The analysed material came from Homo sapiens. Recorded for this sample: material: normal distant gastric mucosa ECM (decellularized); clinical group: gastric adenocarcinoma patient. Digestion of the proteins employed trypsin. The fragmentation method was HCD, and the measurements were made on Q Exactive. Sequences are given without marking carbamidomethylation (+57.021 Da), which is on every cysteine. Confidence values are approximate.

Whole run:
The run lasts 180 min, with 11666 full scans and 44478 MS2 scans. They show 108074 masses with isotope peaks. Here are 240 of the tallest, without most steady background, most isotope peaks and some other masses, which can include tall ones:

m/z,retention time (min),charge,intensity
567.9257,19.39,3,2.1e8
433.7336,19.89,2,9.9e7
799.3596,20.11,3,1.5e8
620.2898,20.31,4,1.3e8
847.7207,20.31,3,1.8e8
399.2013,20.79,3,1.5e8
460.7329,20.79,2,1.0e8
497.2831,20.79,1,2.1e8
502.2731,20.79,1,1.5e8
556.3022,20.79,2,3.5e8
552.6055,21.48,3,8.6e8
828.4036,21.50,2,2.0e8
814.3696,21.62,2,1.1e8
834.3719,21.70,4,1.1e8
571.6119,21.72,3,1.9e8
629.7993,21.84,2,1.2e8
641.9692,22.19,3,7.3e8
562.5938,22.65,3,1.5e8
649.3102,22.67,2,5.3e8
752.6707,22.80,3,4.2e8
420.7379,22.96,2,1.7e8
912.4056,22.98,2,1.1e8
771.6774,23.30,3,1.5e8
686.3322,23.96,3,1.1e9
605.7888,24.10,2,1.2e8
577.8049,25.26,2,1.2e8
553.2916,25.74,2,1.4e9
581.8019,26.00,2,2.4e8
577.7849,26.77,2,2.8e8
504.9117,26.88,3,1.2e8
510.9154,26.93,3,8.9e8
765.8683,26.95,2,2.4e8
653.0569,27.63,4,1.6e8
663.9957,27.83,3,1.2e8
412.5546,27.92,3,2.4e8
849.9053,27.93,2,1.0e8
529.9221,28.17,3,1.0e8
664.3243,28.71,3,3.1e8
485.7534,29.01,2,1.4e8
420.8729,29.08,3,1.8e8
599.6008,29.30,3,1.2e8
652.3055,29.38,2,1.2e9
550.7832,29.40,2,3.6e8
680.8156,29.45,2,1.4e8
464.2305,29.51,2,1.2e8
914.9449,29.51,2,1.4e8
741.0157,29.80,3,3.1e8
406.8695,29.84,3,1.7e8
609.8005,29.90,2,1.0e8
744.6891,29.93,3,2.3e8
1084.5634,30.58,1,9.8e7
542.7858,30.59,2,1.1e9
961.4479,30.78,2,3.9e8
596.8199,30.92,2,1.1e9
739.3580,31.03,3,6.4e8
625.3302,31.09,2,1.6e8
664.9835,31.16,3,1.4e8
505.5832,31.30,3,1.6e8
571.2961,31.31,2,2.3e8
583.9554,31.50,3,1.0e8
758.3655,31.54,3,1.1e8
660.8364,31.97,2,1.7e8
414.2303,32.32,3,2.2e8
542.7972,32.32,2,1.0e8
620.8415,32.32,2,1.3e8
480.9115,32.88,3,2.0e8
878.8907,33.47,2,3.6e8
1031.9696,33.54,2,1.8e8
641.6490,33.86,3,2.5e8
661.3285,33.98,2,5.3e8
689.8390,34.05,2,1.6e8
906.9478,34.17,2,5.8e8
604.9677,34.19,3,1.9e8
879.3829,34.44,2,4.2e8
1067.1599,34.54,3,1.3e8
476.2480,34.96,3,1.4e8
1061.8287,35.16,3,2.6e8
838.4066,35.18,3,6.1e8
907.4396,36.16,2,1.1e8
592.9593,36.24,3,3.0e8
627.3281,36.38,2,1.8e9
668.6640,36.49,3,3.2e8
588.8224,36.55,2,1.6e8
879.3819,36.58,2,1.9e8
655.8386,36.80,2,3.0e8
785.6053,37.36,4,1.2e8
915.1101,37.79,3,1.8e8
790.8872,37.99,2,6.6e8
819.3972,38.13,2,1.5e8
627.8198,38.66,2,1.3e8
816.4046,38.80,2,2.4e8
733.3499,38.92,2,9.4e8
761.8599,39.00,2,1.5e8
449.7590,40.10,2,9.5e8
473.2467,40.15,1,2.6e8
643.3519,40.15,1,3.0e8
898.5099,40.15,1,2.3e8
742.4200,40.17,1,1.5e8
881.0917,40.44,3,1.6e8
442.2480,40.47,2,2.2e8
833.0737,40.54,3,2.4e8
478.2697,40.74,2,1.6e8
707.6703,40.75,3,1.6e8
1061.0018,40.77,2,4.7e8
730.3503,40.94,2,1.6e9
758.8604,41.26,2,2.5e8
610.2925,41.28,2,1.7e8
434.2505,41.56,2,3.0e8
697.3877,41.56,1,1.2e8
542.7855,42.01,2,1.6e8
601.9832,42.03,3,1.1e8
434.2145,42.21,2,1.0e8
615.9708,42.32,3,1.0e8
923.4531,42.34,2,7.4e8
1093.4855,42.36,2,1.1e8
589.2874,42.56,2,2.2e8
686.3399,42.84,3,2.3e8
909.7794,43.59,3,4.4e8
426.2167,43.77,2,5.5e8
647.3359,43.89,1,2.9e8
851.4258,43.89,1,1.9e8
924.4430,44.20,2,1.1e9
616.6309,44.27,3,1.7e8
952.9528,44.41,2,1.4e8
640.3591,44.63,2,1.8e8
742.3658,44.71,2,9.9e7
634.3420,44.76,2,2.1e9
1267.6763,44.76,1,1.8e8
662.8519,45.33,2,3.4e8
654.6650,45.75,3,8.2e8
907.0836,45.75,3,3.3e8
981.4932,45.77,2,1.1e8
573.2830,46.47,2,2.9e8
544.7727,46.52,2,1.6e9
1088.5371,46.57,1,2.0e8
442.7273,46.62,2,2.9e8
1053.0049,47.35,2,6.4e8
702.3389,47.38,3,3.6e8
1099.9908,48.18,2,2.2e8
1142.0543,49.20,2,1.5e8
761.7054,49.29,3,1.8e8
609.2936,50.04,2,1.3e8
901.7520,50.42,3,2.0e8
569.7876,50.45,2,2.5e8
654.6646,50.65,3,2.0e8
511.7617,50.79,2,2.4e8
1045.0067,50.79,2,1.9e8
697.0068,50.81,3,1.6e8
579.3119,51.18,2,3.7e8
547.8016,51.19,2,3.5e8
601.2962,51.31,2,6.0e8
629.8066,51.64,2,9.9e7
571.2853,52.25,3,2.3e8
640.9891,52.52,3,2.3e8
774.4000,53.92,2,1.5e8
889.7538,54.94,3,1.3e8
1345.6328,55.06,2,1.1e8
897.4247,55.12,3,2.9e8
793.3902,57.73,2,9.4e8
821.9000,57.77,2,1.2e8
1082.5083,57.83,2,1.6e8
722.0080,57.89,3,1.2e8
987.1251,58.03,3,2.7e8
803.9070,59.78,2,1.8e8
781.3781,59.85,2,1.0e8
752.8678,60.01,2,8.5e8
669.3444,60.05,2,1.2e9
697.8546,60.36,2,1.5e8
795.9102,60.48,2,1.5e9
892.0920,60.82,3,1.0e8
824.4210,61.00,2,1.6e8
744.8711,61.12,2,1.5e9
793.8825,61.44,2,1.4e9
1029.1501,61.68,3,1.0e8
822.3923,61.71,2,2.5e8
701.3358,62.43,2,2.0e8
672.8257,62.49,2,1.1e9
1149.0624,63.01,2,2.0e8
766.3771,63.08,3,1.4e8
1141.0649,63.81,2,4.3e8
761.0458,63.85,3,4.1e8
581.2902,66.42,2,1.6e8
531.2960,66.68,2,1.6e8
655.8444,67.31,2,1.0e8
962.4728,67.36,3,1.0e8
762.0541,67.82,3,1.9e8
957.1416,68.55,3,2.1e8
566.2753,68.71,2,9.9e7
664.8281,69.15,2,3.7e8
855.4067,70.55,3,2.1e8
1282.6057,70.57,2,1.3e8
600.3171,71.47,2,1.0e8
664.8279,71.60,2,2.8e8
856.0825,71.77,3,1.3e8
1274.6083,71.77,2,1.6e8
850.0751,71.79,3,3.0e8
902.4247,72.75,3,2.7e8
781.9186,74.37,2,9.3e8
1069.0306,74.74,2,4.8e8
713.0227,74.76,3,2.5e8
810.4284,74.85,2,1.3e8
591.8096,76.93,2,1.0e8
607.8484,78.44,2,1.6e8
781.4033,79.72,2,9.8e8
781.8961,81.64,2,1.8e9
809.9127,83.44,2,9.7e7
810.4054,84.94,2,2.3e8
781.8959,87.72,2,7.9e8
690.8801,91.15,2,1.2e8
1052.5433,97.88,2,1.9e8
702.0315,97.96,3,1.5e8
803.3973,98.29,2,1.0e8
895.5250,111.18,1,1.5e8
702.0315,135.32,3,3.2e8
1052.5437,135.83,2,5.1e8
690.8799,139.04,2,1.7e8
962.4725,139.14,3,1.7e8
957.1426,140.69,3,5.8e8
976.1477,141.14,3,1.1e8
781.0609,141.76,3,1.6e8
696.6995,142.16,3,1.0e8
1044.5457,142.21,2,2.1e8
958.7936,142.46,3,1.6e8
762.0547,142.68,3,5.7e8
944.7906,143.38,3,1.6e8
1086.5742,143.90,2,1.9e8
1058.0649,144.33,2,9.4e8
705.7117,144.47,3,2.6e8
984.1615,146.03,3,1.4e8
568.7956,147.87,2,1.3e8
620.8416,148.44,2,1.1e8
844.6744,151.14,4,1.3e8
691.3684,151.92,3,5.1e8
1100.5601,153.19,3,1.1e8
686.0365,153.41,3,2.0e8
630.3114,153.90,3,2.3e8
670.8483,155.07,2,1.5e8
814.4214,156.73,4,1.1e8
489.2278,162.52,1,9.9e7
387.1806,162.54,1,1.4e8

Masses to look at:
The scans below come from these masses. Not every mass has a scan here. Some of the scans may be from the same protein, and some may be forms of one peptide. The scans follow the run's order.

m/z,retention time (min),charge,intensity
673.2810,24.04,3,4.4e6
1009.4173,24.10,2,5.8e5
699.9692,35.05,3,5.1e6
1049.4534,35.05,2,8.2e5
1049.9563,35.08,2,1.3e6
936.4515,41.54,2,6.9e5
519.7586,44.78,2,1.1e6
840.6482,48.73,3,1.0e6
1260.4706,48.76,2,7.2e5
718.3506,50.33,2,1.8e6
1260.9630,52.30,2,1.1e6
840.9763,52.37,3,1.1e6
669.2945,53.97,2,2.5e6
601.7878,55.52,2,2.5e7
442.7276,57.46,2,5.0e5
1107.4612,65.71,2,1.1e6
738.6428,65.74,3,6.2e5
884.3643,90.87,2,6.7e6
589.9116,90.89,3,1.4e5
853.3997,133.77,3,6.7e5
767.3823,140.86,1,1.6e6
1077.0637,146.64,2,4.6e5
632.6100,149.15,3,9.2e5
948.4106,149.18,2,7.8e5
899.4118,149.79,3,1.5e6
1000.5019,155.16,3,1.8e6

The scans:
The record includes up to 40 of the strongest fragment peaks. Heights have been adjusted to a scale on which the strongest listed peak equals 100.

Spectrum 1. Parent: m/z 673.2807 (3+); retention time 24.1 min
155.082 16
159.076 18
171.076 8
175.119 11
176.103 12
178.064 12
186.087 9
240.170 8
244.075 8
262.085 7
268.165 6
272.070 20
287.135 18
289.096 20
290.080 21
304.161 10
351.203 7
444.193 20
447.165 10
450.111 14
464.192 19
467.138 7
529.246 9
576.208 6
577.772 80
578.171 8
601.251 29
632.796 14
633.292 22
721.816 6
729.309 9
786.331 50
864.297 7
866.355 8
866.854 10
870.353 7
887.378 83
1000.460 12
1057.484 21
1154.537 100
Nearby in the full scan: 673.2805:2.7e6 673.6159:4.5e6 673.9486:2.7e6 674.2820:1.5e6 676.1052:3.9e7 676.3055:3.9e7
Suggested sequence: TGQCECQPGITGQHCER
Confidence in the match: 99%
Assignments:
y10	1154.537
y7	887.378
y10^2+	577.772
y6	786.331
y4	601.251
y11-NH3^2+	633.292
y9	1057.484
internal CE	290.080
y7^2+	444.193
internal QC	289.096
internal CE-H2O	272.070
y3	464.192
b2	159.076
b3	287.135
internal PG	155.082
y11-H2O^2+	632.796
internal CEC	450.111
y8	1000.460
y1	175.119
y14^2+ iso1	866.854
y2	304.161
b4	447.165
internal GQ	186.087
y5	729.309
y9^2+	529.246
y14^2+	866.355
internal QCEC	578.171
b7	864.297
internal CE-CO	262.085
y7-NH3	870.353
internal PGI	268.165
b5	576.208
y12^2+	721.816

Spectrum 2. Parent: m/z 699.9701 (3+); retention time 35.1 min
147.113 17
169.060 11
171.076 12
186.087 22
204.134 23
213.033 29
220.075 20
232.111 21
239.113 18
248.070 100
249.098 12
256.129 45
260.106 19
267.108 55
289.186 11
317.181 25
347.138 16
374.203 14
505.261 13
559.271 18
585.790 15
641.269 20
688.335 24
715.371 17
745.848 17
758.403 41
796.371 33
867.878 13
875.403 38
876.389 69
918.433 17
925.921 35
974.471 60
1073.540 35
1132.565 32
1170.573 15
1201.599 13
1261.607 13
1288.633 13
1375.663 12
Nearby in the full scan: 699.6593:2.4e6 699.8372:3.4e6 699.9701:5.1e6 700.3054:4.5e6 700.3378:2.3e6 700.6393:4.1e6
Suggested sequence: SCVCTN[Deamidated]SSQVVCRPEEGK
Confidence in the match: 99%
Assignments:
b2	248.070
y15^2+	876.389
y8	974.471
y7	875.403
y16^2+	925.921
y9	1073.540
y14^2+	796.371
y12^2+	688.335
y2	204.134
internal CV-CO	232.111
a2	220.075
internal CV	260.106
y5	559.271
y1	147.113
y13^2+	745.848
y6	715.371
b3	347.138
y11	1288.633
y15-NH3^2+	867.878
y10	1201.599
y12	1375.663

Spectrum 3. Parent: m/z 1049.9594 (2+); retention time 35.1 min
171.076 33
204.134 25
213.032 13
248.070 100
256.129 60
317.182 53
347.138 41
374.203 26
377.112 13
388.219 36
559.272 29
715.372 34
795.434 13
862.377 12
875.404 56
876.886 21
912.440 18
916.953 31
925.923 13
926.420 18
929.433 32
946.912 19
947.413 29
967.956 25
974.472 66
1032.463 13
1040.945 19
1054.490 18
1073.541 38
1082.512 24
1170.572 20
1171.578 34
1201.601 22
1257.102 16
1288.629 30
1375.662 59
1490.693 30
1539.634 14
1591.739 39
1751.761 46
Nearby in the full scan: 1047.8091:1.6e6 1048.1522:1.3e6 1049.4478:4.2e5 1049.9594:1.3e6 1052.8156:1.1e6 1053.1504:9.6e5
Suggested sequence: SCVCTN[Deamidated]SSQVVCRPEEGK via the M+1 peak
Confidence in the match: 90%
Assignments:
b2	248.070
y8	974.472
y12	1375.662
y7	875.404
y15	1751.761
b3	347.138
y14	1591.739
y9	1073.541
y6	715.372
y13	1490.693
y11	1288.629
y5	559.272
y2	204.134
y10	1201.601
prec-NH3^2+	1040.945
y16^2+ iso1	926.420
b13	1539.634
y16^2+	925.923
internal CTN[Deamidated]	377.112

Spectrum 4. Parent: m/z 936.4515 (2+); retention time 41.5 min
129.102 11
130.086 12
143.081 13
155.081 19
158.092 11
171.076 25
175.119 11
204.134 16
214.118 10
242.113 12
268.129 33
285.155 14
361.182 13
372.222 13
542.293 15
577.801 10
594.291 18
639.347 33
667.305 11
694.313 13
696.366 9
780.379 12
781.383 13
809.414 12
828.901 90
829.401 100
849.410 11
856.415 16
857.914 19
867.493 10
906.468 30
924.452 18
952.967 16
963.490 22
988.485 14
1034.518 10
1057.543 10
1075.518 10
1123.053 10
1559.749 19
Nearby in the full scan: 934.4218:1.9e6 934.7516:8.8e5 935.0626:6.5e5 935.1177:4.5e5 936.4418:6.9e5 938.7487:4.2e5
Suggested sequence: VGPP[Oxidation]GSNGNP[Oxidation]GPP[Oxidation]GPPGPSGK
Confidence in the match: 35%
Alternative assignments: another sequence or form, 65%
Assignments:
internal GPP[Oxidation]	268.129
y7	639.347
y10	906.468
y11	963.490
y2	204.134
y6	542.293
y1-NH3	130.086
y9	809.414
internal GPS	242.113
a2	129.102
y8	696.366

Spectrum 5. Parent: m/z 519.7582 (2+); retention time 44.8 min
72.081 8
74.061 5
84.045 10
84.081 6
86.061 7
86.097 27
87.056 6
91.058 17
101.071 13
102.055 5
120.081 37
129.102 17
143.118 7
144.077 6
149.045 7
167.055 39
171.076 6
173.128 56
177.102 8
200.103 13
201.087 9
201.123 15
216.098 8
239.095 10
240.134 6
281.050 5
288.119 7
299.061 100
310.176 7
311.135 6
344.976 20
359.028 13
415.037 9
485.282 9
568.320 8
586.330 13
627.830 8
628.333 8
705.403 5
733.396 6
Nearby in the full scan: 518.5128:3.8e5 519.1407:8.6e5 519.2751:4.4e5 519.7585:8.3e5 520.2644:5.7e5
Suggested sequence: none found

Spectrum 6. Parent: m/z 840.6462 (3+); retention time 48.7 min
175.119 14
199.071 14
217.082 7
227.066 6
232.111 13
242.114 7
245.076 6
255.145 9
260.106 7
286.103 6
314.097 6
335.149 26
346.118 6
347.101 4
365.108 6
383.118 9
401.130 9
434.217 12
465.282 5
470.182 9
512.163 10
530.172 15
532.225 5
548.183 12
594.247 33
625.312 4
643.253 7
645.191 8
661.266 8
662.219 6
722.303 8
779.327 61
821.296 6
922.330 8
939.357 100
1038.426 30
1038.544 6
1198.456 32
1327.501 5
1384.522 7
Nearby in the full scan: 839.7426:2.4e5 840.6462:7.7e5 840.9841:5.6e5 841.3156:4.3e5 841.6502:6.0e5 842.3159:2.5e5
Suggested sequence: EN[Deamidated]SSEICSNNGECVCGQCVCR
Confidence in the match: 95%
Assignments:
y7	939.357
y6	779.327
y4	594.247
y9	1198.456
y8	1038.426
y2	335.149
b5-H2O	530.172
y1	175.119
internal CV-CO	232.111
y3	434.217
b5	548.183
b4-H2O	401.130
y7^2+	470.182
y7-NH3	922.330
b6	661.266
y5	722.303
b6-H2O	643.253
y11	1384.522
a2	217.082
internal CV	260.106
b2-H2O	227.066
b2	245.076
internal CGQ	346.118
b7	821.296
b3-H2O	314.097
y10	1327.501
internal GEC	347.101

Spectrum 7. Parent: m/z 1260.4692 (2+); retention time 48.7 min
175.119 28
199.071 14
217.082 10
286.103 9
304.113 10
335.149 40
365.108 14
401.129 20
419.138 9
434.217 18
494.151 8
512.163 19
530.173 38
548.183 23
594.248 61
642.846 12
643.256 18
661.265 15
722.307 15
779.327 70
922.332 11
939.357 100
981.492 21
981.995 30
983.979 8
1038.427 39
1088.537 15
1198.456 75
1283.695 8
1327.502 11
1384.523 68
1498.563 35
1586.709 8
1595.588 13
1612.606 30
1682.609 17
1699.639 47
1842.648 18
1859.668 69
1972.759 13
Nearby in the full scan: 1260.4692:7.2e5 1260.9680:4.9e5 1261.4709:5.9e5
The same neutral mass as scan 6, in a different charge state and at about the same time. The peaks in common include scan 6's y4, y5, y6, y7, y8, y9, y10 and y11.
Suggested sequence: EN[Deamidated]SSEICSNNGECVCGQCVCR
Confidence in the match: 95%
Assignments:
y7	939.357
y9	1198.456
y6	779.327
y15	1859.668
y11	1384.523
y4	594.248
y14	1699.639
y2	335.149
y8	1038.427
b5-H2O	530.173
y12	1498.563
y13	1612.606
y1	175.119
b5	548.183
b4-H2O	401.129
y15-NH3	1842.648
y3	434.217
b6-H2O	643.256
y14-NH3	1682.609
y5	722.307
b6	661.265
y13-NH3	1595.588
y16	1972.759
y10	1327.502
y7-NH3	922.332
a3	304.113
a2	217.082
b4	419.138

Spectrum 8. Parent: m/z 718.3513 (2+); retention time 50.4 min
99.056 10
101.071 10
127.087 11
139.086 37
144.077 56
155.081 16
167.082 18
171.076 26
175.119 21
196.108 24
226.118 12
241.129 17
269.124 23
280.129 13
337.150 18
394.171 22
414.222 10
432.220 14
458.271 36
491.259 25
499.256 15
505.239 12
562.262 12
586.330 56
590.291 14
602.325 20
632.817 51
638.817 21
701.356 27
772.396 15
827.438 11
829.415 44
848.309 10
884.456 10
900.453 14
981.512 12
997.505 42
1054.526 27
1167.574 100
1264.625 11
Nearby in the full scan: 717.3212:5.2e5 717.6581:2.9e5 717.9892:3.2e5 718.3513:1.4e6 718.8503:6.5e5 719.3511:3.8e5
Suggested sequence: unassigned

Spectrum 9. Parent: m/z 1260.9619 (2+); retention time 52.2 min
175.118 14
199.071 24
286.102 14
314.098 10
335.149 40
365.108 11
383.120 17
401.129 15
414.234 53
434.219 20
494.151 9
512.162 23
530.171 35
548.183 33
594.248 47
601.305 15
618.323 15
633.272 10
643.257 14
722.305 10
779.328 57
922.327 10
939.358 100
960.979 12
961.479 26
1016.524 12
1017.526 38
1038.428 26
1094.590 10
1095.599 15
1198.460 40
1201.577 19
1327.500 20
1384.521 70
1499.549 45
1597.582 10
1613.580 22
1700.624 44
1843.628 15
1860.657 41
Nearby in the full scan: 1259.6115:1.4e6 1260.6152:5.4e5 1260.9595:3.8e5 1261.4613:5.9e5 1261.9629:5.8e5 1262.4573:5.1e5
Compared with scan 7, the neutral mass is about 0.99 Da heavier. Recurring here: that scan's y4, y5, y6, y7, y8, y9, y10 and y11. Shifted by that mass: that scan's y12 to 1499.549, y13 to 1613.580, y14 to 1700.624, y15 to 1860.657.
Suggested sequence: EN[Deamidated]SSEICSNN[Deamidated]GECVCGQCVCR
Confidence in the match: 95%
Assignments:
y7	939.358
y11	1384.521
y6	779.328
y4	594.248
y12	1499.549
y14	1700.624
y15	1860.657
y2	335.149
y9	1198.460
b5-H2O	530.171
b5	548.183
y8	1038.428
y13	1613.580
y3	434.219
y10	1327.500
b4-H2O	401.129
y15-NH3	1843.628
y1	175.118
b6-H2O	643.257
b3-H2O	314.098
y5	722.305
y7-NH3	922.327

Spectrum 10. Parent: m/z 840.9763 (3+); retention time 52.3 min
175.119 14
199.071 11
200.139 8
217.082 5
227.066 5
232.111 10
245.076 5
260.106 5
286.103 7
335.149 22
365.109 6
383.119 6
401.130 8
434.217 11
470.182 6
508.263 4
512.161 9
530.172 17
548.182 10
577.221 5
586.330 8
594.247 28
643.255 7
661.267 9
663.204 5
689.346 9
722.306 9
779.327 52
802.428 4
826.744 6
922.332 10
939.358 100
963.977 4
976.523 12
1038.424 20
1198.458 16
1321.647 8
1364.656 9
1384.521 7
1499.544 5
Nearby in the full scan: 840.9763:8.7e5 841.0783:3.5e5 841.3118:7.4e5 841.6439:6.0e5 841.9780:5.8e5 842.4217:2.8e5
The same neutral mass as scan 9, in a different charge state and at about the same time. Shared peaks include scan 9's y4, y5, y6, y7, y8, y9, y11 and y12.
Suggested sequence: EN[Deamidated]SSEICSNN[Deamidated]GECVCGQCVCR
Confidence in the match: 95%
Assignments:
y7	939.358
y6	779.327
y4	594.247
y2	335.149
y8	1038.424
b5-H2O	530.172
y9	1198.458
y1	175.119
y3	434.217
b5	548.182
internal CV-CO	232.111
y7-NH3	922.332
y5	722.306
b6	661.267
b4-H2O	401.130
b6-H2O	643.255
y11	1384.521
y7^2+	470.182
a2	217.082
internal CV	260.106
y12	1499.544
b2	245.076
y4-NH3	577.221
b2-H2O	227.066

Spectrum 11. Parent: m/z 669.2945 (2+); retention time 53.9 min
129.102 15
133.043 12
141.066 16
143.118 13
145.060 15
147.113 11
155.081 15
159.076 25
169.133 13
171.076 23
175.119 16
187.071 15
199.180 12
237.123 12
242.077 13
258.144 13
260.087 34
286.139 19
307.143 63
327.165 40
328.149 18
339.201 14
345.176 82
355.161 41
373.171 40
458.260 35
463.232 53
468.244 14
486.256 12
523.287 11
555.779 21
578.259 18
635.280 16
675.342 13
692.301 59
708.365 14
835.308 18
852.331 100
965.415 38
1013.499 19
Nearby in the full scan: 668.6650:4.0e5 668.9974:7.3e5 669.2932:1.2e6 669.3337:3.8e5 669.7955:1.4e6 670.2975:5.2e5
Suggested sequence: SN[Deamidated]GLICGGN[Deamidated]GVCK
Confidence in the match: 98%
Assignments:
y8	852.331
a4	345.176
y2	307.143
y7	692.301
y4	463.232
b4-H2O	355.161
b4	373.171
y9	965.415
a5	458.260
b3	260.087
internal N[Deamidated]GL	286.139
y5	578.259
y8-NH3	835.308
y6	635.280
y1-H2O	129.102
b5-H2O	468.244
b3-H2O	242.077
imm C(cam)	133.043
b5	486.256
y1	147.113

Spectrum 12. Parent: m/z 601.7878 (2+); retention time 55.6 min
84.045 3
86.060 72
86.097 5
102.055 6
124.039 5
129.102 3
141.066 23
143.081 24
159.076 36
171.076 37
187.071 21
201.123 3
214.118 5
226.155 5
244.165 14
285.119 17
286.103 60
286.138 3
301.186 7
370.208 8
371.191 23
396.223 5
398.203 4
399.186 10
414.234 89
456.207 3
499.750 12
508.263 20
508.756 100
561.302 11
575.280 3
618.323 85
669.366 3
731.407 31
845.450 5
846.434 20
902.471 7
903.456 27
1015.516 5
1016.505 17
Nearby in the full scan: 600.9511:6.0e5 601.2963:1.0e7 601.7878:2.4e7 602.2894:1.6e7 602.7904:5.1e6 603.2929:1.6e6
Suggested sequence: GEP[Oxidation]GP[Oxidation]M[Oxidation]GIP[Oxidation]GVK
Confidence in the match: 25%
Alternative assignments: another sequence or form, 75%
Assignments:
y10^2+	508.756
a2	159.076
y9	903.456
b2	187.071
y8	846.434
y10	1016.505
imm E	102.055
imm L/I	86.097
y1-H2O	129.102
imm E-H2O	84.045

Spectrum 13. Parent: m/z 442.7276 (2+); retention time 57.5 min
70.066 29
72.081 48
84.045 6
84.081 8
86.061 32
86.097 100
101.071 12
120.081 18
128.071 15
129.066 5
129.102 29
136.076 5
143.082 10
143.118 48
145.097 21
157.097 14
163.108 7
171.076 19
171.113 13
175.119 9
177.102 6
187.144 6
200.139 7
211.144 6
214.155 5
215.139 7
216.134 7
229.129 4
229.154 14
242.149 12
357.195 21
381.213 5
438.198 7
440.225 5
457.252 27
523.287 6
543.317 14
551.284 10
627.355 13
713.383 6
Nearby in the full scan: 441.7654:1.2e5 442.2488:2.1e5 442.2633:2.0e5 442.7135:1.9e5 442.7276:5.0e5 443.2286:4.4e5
Suggested sequence: no peptide assigned

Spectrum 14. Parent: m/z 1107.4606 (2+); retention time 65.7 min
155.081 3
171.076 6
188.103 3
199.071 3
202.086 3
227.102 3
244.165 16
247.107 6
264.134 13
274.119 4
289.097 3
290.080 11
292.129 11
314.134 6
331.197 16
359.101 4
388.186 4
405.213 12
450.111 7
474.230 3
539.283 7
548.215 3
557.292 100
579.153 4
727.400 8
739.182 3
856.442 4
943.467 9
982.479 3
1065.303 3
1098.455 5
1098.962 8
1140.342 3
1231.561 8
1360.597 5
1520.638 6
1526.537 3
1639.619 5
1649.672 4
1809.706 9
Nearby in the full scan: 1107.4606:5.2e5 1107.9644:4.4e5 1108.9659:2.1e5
Suggested sequence: QYICECECQSEGIPESPK
Confidence in the match: 99%
Assignments:
y5	557.292
y3	331.197
y2	244.165
a2	264.134
b3	405.213
internal CE	290.080
b2	292.129
y15	1809.706
y9	943.467
y7	727.400
prec-H2O^2+ iso1	1098.962
y11	1231.561
internal CEC	450.111
y5-H2O	539.283
y13	1520.638
internal PES	314.134
y12	1360.597
prec-H2O^2+	1098.455
b13-H2O	1639.619
y8	856.442
internal CECE	579.153
b2-H2O	274.119
b3-NH3	388.186
y14	1649.672
b4-NH3	548.215
internal CQ	289.097
internal PE	227.102
b12-H2O	1526.537

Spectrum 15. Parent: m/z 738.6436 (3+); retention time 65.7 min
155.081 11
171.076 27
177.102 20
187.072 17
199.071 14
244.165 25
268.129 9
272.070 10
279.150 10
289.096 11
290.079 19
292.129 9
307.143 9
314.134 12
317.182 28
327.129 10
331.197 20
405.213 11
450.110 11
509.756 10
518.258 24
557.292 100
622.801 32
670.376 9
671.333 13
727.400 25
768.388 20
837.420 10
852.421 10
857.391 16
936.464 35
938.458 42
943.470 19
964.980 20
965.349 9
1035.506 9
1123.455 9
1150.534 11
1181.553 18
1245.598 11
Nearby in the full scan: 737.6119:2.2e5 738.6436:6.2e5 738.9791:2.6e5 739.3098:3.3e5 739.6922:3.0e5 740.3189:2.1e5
The same neutral mass as scan 14, in a different charge state and at about the same time. Recurring here: that scan's b2, b3, y2, y3, y5, y7 and y9.
Suggested sequence: QYICECECQSEGIPESPK
Confidence in the match: 90%
Assignments:
y5	557.292
y2	244.165
y7	727.400
y3	331.197
y9	943.470
internal PES	314.134
internal CEC	450.110
b3	405.213
y5^2+	279.150
y6	670.376
b2	292.129
b7-H2O	965.349

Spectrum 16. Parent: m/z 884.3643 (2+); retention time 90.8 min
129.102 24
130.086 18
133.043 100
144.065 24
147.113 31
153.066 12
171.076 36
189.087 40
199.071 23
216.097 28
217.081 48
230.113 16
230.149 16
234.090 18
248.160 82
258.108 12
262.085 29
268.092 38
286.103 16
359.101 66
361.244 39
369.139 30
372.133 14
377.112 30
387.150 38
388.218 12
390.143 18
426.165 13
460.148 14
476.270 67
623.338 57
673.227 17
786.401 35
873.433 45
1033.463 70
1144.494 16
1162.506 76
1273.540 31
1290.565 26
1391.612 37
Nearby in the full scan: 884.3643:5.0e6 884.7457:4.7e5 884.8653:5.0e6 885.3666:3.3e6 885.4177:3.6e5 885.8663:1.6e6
Suggested sequence: DTCTQECSYFN[Deamidated]ITK
Confidence in the match: 99%
Assignments:
imm C(cam)	133.043
y2	248.160
y9	1162.506
y8	1033.463
y4	476.270
b3-H2O	359.101
y5	623.338
b2	217.081
y7	873.433
a2	189.087
y3	361.244
y11	1391.612
y6	786.401
y1	147.113
y10-NH3	1273.540
b3	377.112
internal TC	262.085
y10	1290.565
y1-H2O	129.102
b2-H2O	199.071
internal CTQ	390.143
internal TC-CO	234.090
y1-NH3	130.086
y9-H2O	1144.494
internal TQ	230.113
y2-H2O	230.149
internal CTQ-H2O	372.133
b4-H2O	460.148
internal YFN[Deamidated]	426.165
internal QE	258.108

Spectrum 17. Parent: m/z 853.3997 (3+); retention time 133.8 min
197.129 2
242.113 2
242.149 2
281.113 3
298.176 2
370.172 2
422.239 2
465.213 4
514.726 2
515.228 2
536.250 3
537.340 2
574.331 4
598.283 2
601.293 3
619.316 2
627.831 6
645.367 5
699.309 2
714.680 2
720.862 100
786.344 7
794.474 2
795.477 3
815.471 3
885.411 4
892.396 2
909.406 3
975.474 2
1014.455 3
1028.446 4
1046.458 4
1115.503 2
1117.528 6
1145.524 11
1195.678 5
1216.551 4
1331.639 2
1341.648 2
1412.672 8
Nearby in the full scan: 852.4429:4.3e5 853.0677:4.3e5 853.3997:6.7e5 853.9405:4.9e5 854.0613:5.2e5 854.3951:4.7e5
Suggested sequence: N[Deamidated]ETRVPCSTVPVTTEVSYAGCTK via the M+1 peak
Confidence in the match: 90%
Assignments:
b10	1145.524
y13	1412.672
y7	786.344
a10	1117.528
b9-H2O	1028.446
y8	885.411
y11	1216.551
b9	1046.458
y4	465.213
b5	601.293
y9	1014.455
y5	536.250
y10	1115.503
y6	699.309
internal TVP	298.176
b9-H2O^2+ iso1	515.228
b12	1341.648
b9-H2O^2+	514.726

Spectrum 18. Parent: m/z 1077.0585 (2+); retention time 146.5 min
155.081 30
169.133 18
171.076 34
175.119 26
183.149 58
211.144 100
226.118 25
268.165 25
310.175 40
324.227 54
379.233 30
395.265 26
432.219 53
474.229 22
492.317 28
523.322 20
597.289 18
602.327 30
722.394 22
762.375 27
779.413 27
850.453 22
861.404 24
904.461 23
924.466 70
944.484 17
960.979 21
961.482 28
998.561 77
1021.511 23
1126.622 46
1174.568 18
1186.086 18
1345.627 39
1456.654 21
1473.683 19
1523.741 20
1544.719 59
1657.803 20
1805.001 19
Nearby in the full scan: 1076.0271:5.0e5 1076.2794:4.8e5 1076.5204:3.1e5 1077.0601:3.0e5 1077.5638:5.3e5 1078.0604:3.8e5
Suggested sequence: VSVPLIAQGNSYPSETTVKY
Confidence in the match: 90%
Assignments:
y8	924.466
y14	1544.719
internal PLI	324.227
y2	310.175
y12	1345.627
internal PLIA	395.265
b3-H2O	268.165
y13-NH3	1456.654
y15	1657.803
internal PLIAQ	523.322
y13	1473.683
y10	1174.568

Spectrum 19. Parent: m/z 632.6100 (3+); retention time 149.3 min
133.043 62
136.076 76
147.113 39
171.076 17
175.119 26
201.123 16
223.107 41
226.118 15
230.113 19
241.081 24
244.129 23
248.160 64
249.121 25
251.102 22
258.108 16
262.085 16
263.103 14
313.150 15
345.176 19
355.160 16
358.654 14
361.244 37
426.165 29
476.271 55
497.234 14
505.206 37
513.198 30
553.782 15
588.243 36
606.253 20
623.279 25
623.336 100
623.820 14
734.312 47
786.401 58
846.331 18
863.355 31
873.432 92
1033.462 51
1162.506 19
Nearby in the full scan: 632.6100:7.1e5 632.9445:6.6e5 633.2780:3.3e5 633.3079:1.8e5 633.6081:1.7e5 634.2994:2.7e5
Against scan 16, the neutral mass is about 128.09 Da heavier. The peaks in common include that scan's y2, y3, y4, y5, y6, y7, y8 and y9. Moved by the same mass: that scan's b2 to 345.176 (b3 here), b3 to 505.206 (b4 here).
Suggested sequence: KDTCTQECSYFN[Deamidated]ITK
Confidence in the match: 99%
Assignments:
y5	623.336
y7	873.432
imm Y	136.076
y2	248.160
imm C(cam)	133.043
y6	786.401
y4	476.271
y8	1033.462
b6	734.312
internal SY-CO	223.107
y1	147.113
b4	505.206
y3	361.244
b5-H2O	588.243
b7	863.355
internal SYFN[Deamidated]	513.198
internal YFN[Deamidated]	426.165
b2	244.129
internal SY	251.102
b5	606.253
y9	1162.506
b3	345.176
internal TQ	230.113
b7-NH3	846.331
internal TC	262.085
internal QE	258.108
b2-H2O	226.118
internal FN[Deamidated]	263.103
b6-H2O^2+	358.654

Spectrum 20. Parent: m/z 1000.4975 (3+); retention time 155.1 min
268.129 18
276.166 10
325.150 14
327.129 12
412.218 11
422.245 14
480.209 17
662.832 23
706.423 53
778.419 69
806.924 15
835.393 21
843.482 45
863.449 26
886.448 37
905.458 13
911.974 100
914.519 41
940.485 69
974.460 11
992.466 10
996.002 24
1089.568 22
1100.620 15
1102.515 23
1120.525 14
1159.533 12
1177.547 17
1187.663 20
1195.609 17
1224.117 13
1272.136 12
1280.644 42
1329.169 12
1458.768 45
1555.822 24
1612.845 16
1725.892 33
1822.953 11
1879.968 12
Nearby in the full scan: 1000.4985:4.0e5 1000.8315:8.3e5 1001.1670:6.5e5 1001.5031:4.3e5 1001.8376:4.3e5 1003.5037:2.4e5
Suggested sequence: GLDGPP[Oxidation]GPDGLQGPP[Oxidation]GPP[Oxidation]GTSSVAHGFLITR
Confidence in the match: 75%
Alternative assignments: another sequence or form, 25%
Assignments:
y18^2+	911.974
y19^2+	940.485
y15^2+	778.419
y6	706.423
y14	1458.768
y7	843.482
y26^2+	1280.644
y8	914.519
y17	1725.892
y17^2+	863.449
y20-NH3^2+	996.002
y15	1555.822
b12-H2O	1102.515
y22^2+	1089.568
b3-H2O	268.129
b13	1177.547
internal PP[Oxidation]GPD	480.209
y24^2+	1195.609
y16	1612.845
y10	1100.620
y16^2+	806.924
y7^2+	422.245
b12	1120.525
b4-H2O	325.150
y25^2+	1224.117
y28^3+	905.458
y27^2+	1329.169
y26-NH3^2+	1272.136
y19	1879.968
b13-H2O	1159.533
internal GPDG	327.129
y18	1822.953
b11-H2O	974.460
b11	992.466
y2	276.166

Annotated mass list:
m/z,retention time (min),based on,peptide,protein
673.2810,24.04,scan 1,TGQCECQPGITGQHCER,LAMC1
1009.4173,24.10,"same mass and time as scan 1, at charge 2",TGQCECQPGITGQHCER,LAMC1
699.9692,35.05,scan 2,SCVCTN[Deamidated]SSQVVCRPEEGK,MUC2
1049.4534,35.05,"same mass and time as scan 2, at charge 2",SCVCTN[Deamidated]SSQVVCRPEEGK,MUC2
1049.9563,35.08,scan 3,SCVCTN[Deamidated]SSQVVCRPEEGK via the M+1 peak,MUC2
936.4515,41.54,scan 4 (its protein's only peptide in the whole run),VGPP[Oxidation]GSNGNP[Oxidation]GPP[Oxidation]GPPGPSGK (only a guess),"COL2A1, if the peptide is right (rests on one peptide)"
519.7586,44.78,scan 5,unknown,-
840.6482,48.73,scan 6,EN[Deamidated]SSEICSNNGECVCGQCVCR,ITGB1
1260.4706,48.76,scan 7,EN[Deamidated]SSEICSNNGECVCGQCVCR,ITGB1
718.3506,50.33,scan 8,unknown,-
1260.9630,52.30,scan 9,EN[Deamidated]SSEICSNN[Deamidated]GECVCGQCVCR,ITGB1
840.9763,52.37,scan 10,EN[Deamidated]SSEICSNN[Deamidated]GECVCGQCVCR,ITGB1
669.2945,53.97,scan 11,SN[Deamidated]GLICGGN[Deamidated]GVCK,ITGB1
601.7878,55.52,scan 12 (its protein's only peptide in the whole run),GEP[Oxidation]GP[Oxidation]M[Oxidation]GIP[Oxidation]GVK (only a guess),"COL9A2, if the peptide is right (rests on one peptide)"
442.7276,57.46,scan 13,unknown,-
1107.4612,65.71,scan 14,QYICECECQSEGIPESPK,ITGB1
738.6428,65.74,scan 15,QYICECECQSEGIPESPK,ITGB1
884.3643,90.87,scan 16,DTCTQECSYFN[Deamidated]ITK,ITGB1
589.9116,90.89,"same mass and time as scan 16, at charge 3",DTCTQECSYFN[Deamidated]ITK,ITGB1
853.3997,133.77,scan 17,N[Deamidated]ETRVPCSTVPVTTEVSYAGCTK via the M+1 peak,MUC2
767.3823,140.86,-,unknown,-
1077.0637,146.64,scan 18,VSVPLIAQGNSYPSETTVKY,LAMC1
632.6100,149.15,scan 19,KDTCTQECSYFN[Deamidated]ITK,ITGB1
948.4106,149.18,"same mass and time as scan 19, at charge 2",KDTCTQECSYFN[Deamidated]ITK,ITGB1
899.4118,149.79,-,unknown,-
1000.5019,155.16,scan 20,GLDGPP[Oxidation]GPDGLQGPP[Oxidation]GPP[Oxidation]GTSSVAHGFLITR (uncertain),"COL4A5, if the peptide is right"

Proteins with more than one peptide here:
- Scans 1 and 18: 2 peptides of Laminin subunit gamma-1 (LAMC1, P11047). These scans cover residues 604-623 and 951-967 of its 1609 residues.
- Scans 2, 3 and 17: 2 peptides of Mucin-2 (MUC2, Q02817). These scans cover residues 1210-1227 and 5179-5201 of its 5289 residues.
- Scans 6, 7, 9, 10, 11, 14, 15, 16 and 19: 5 peptides of Integrin beta-1 (ITGB1, P05556). These scans cover residues 459-476, 519-539, 563-575 and 658-672 of its 798 residues.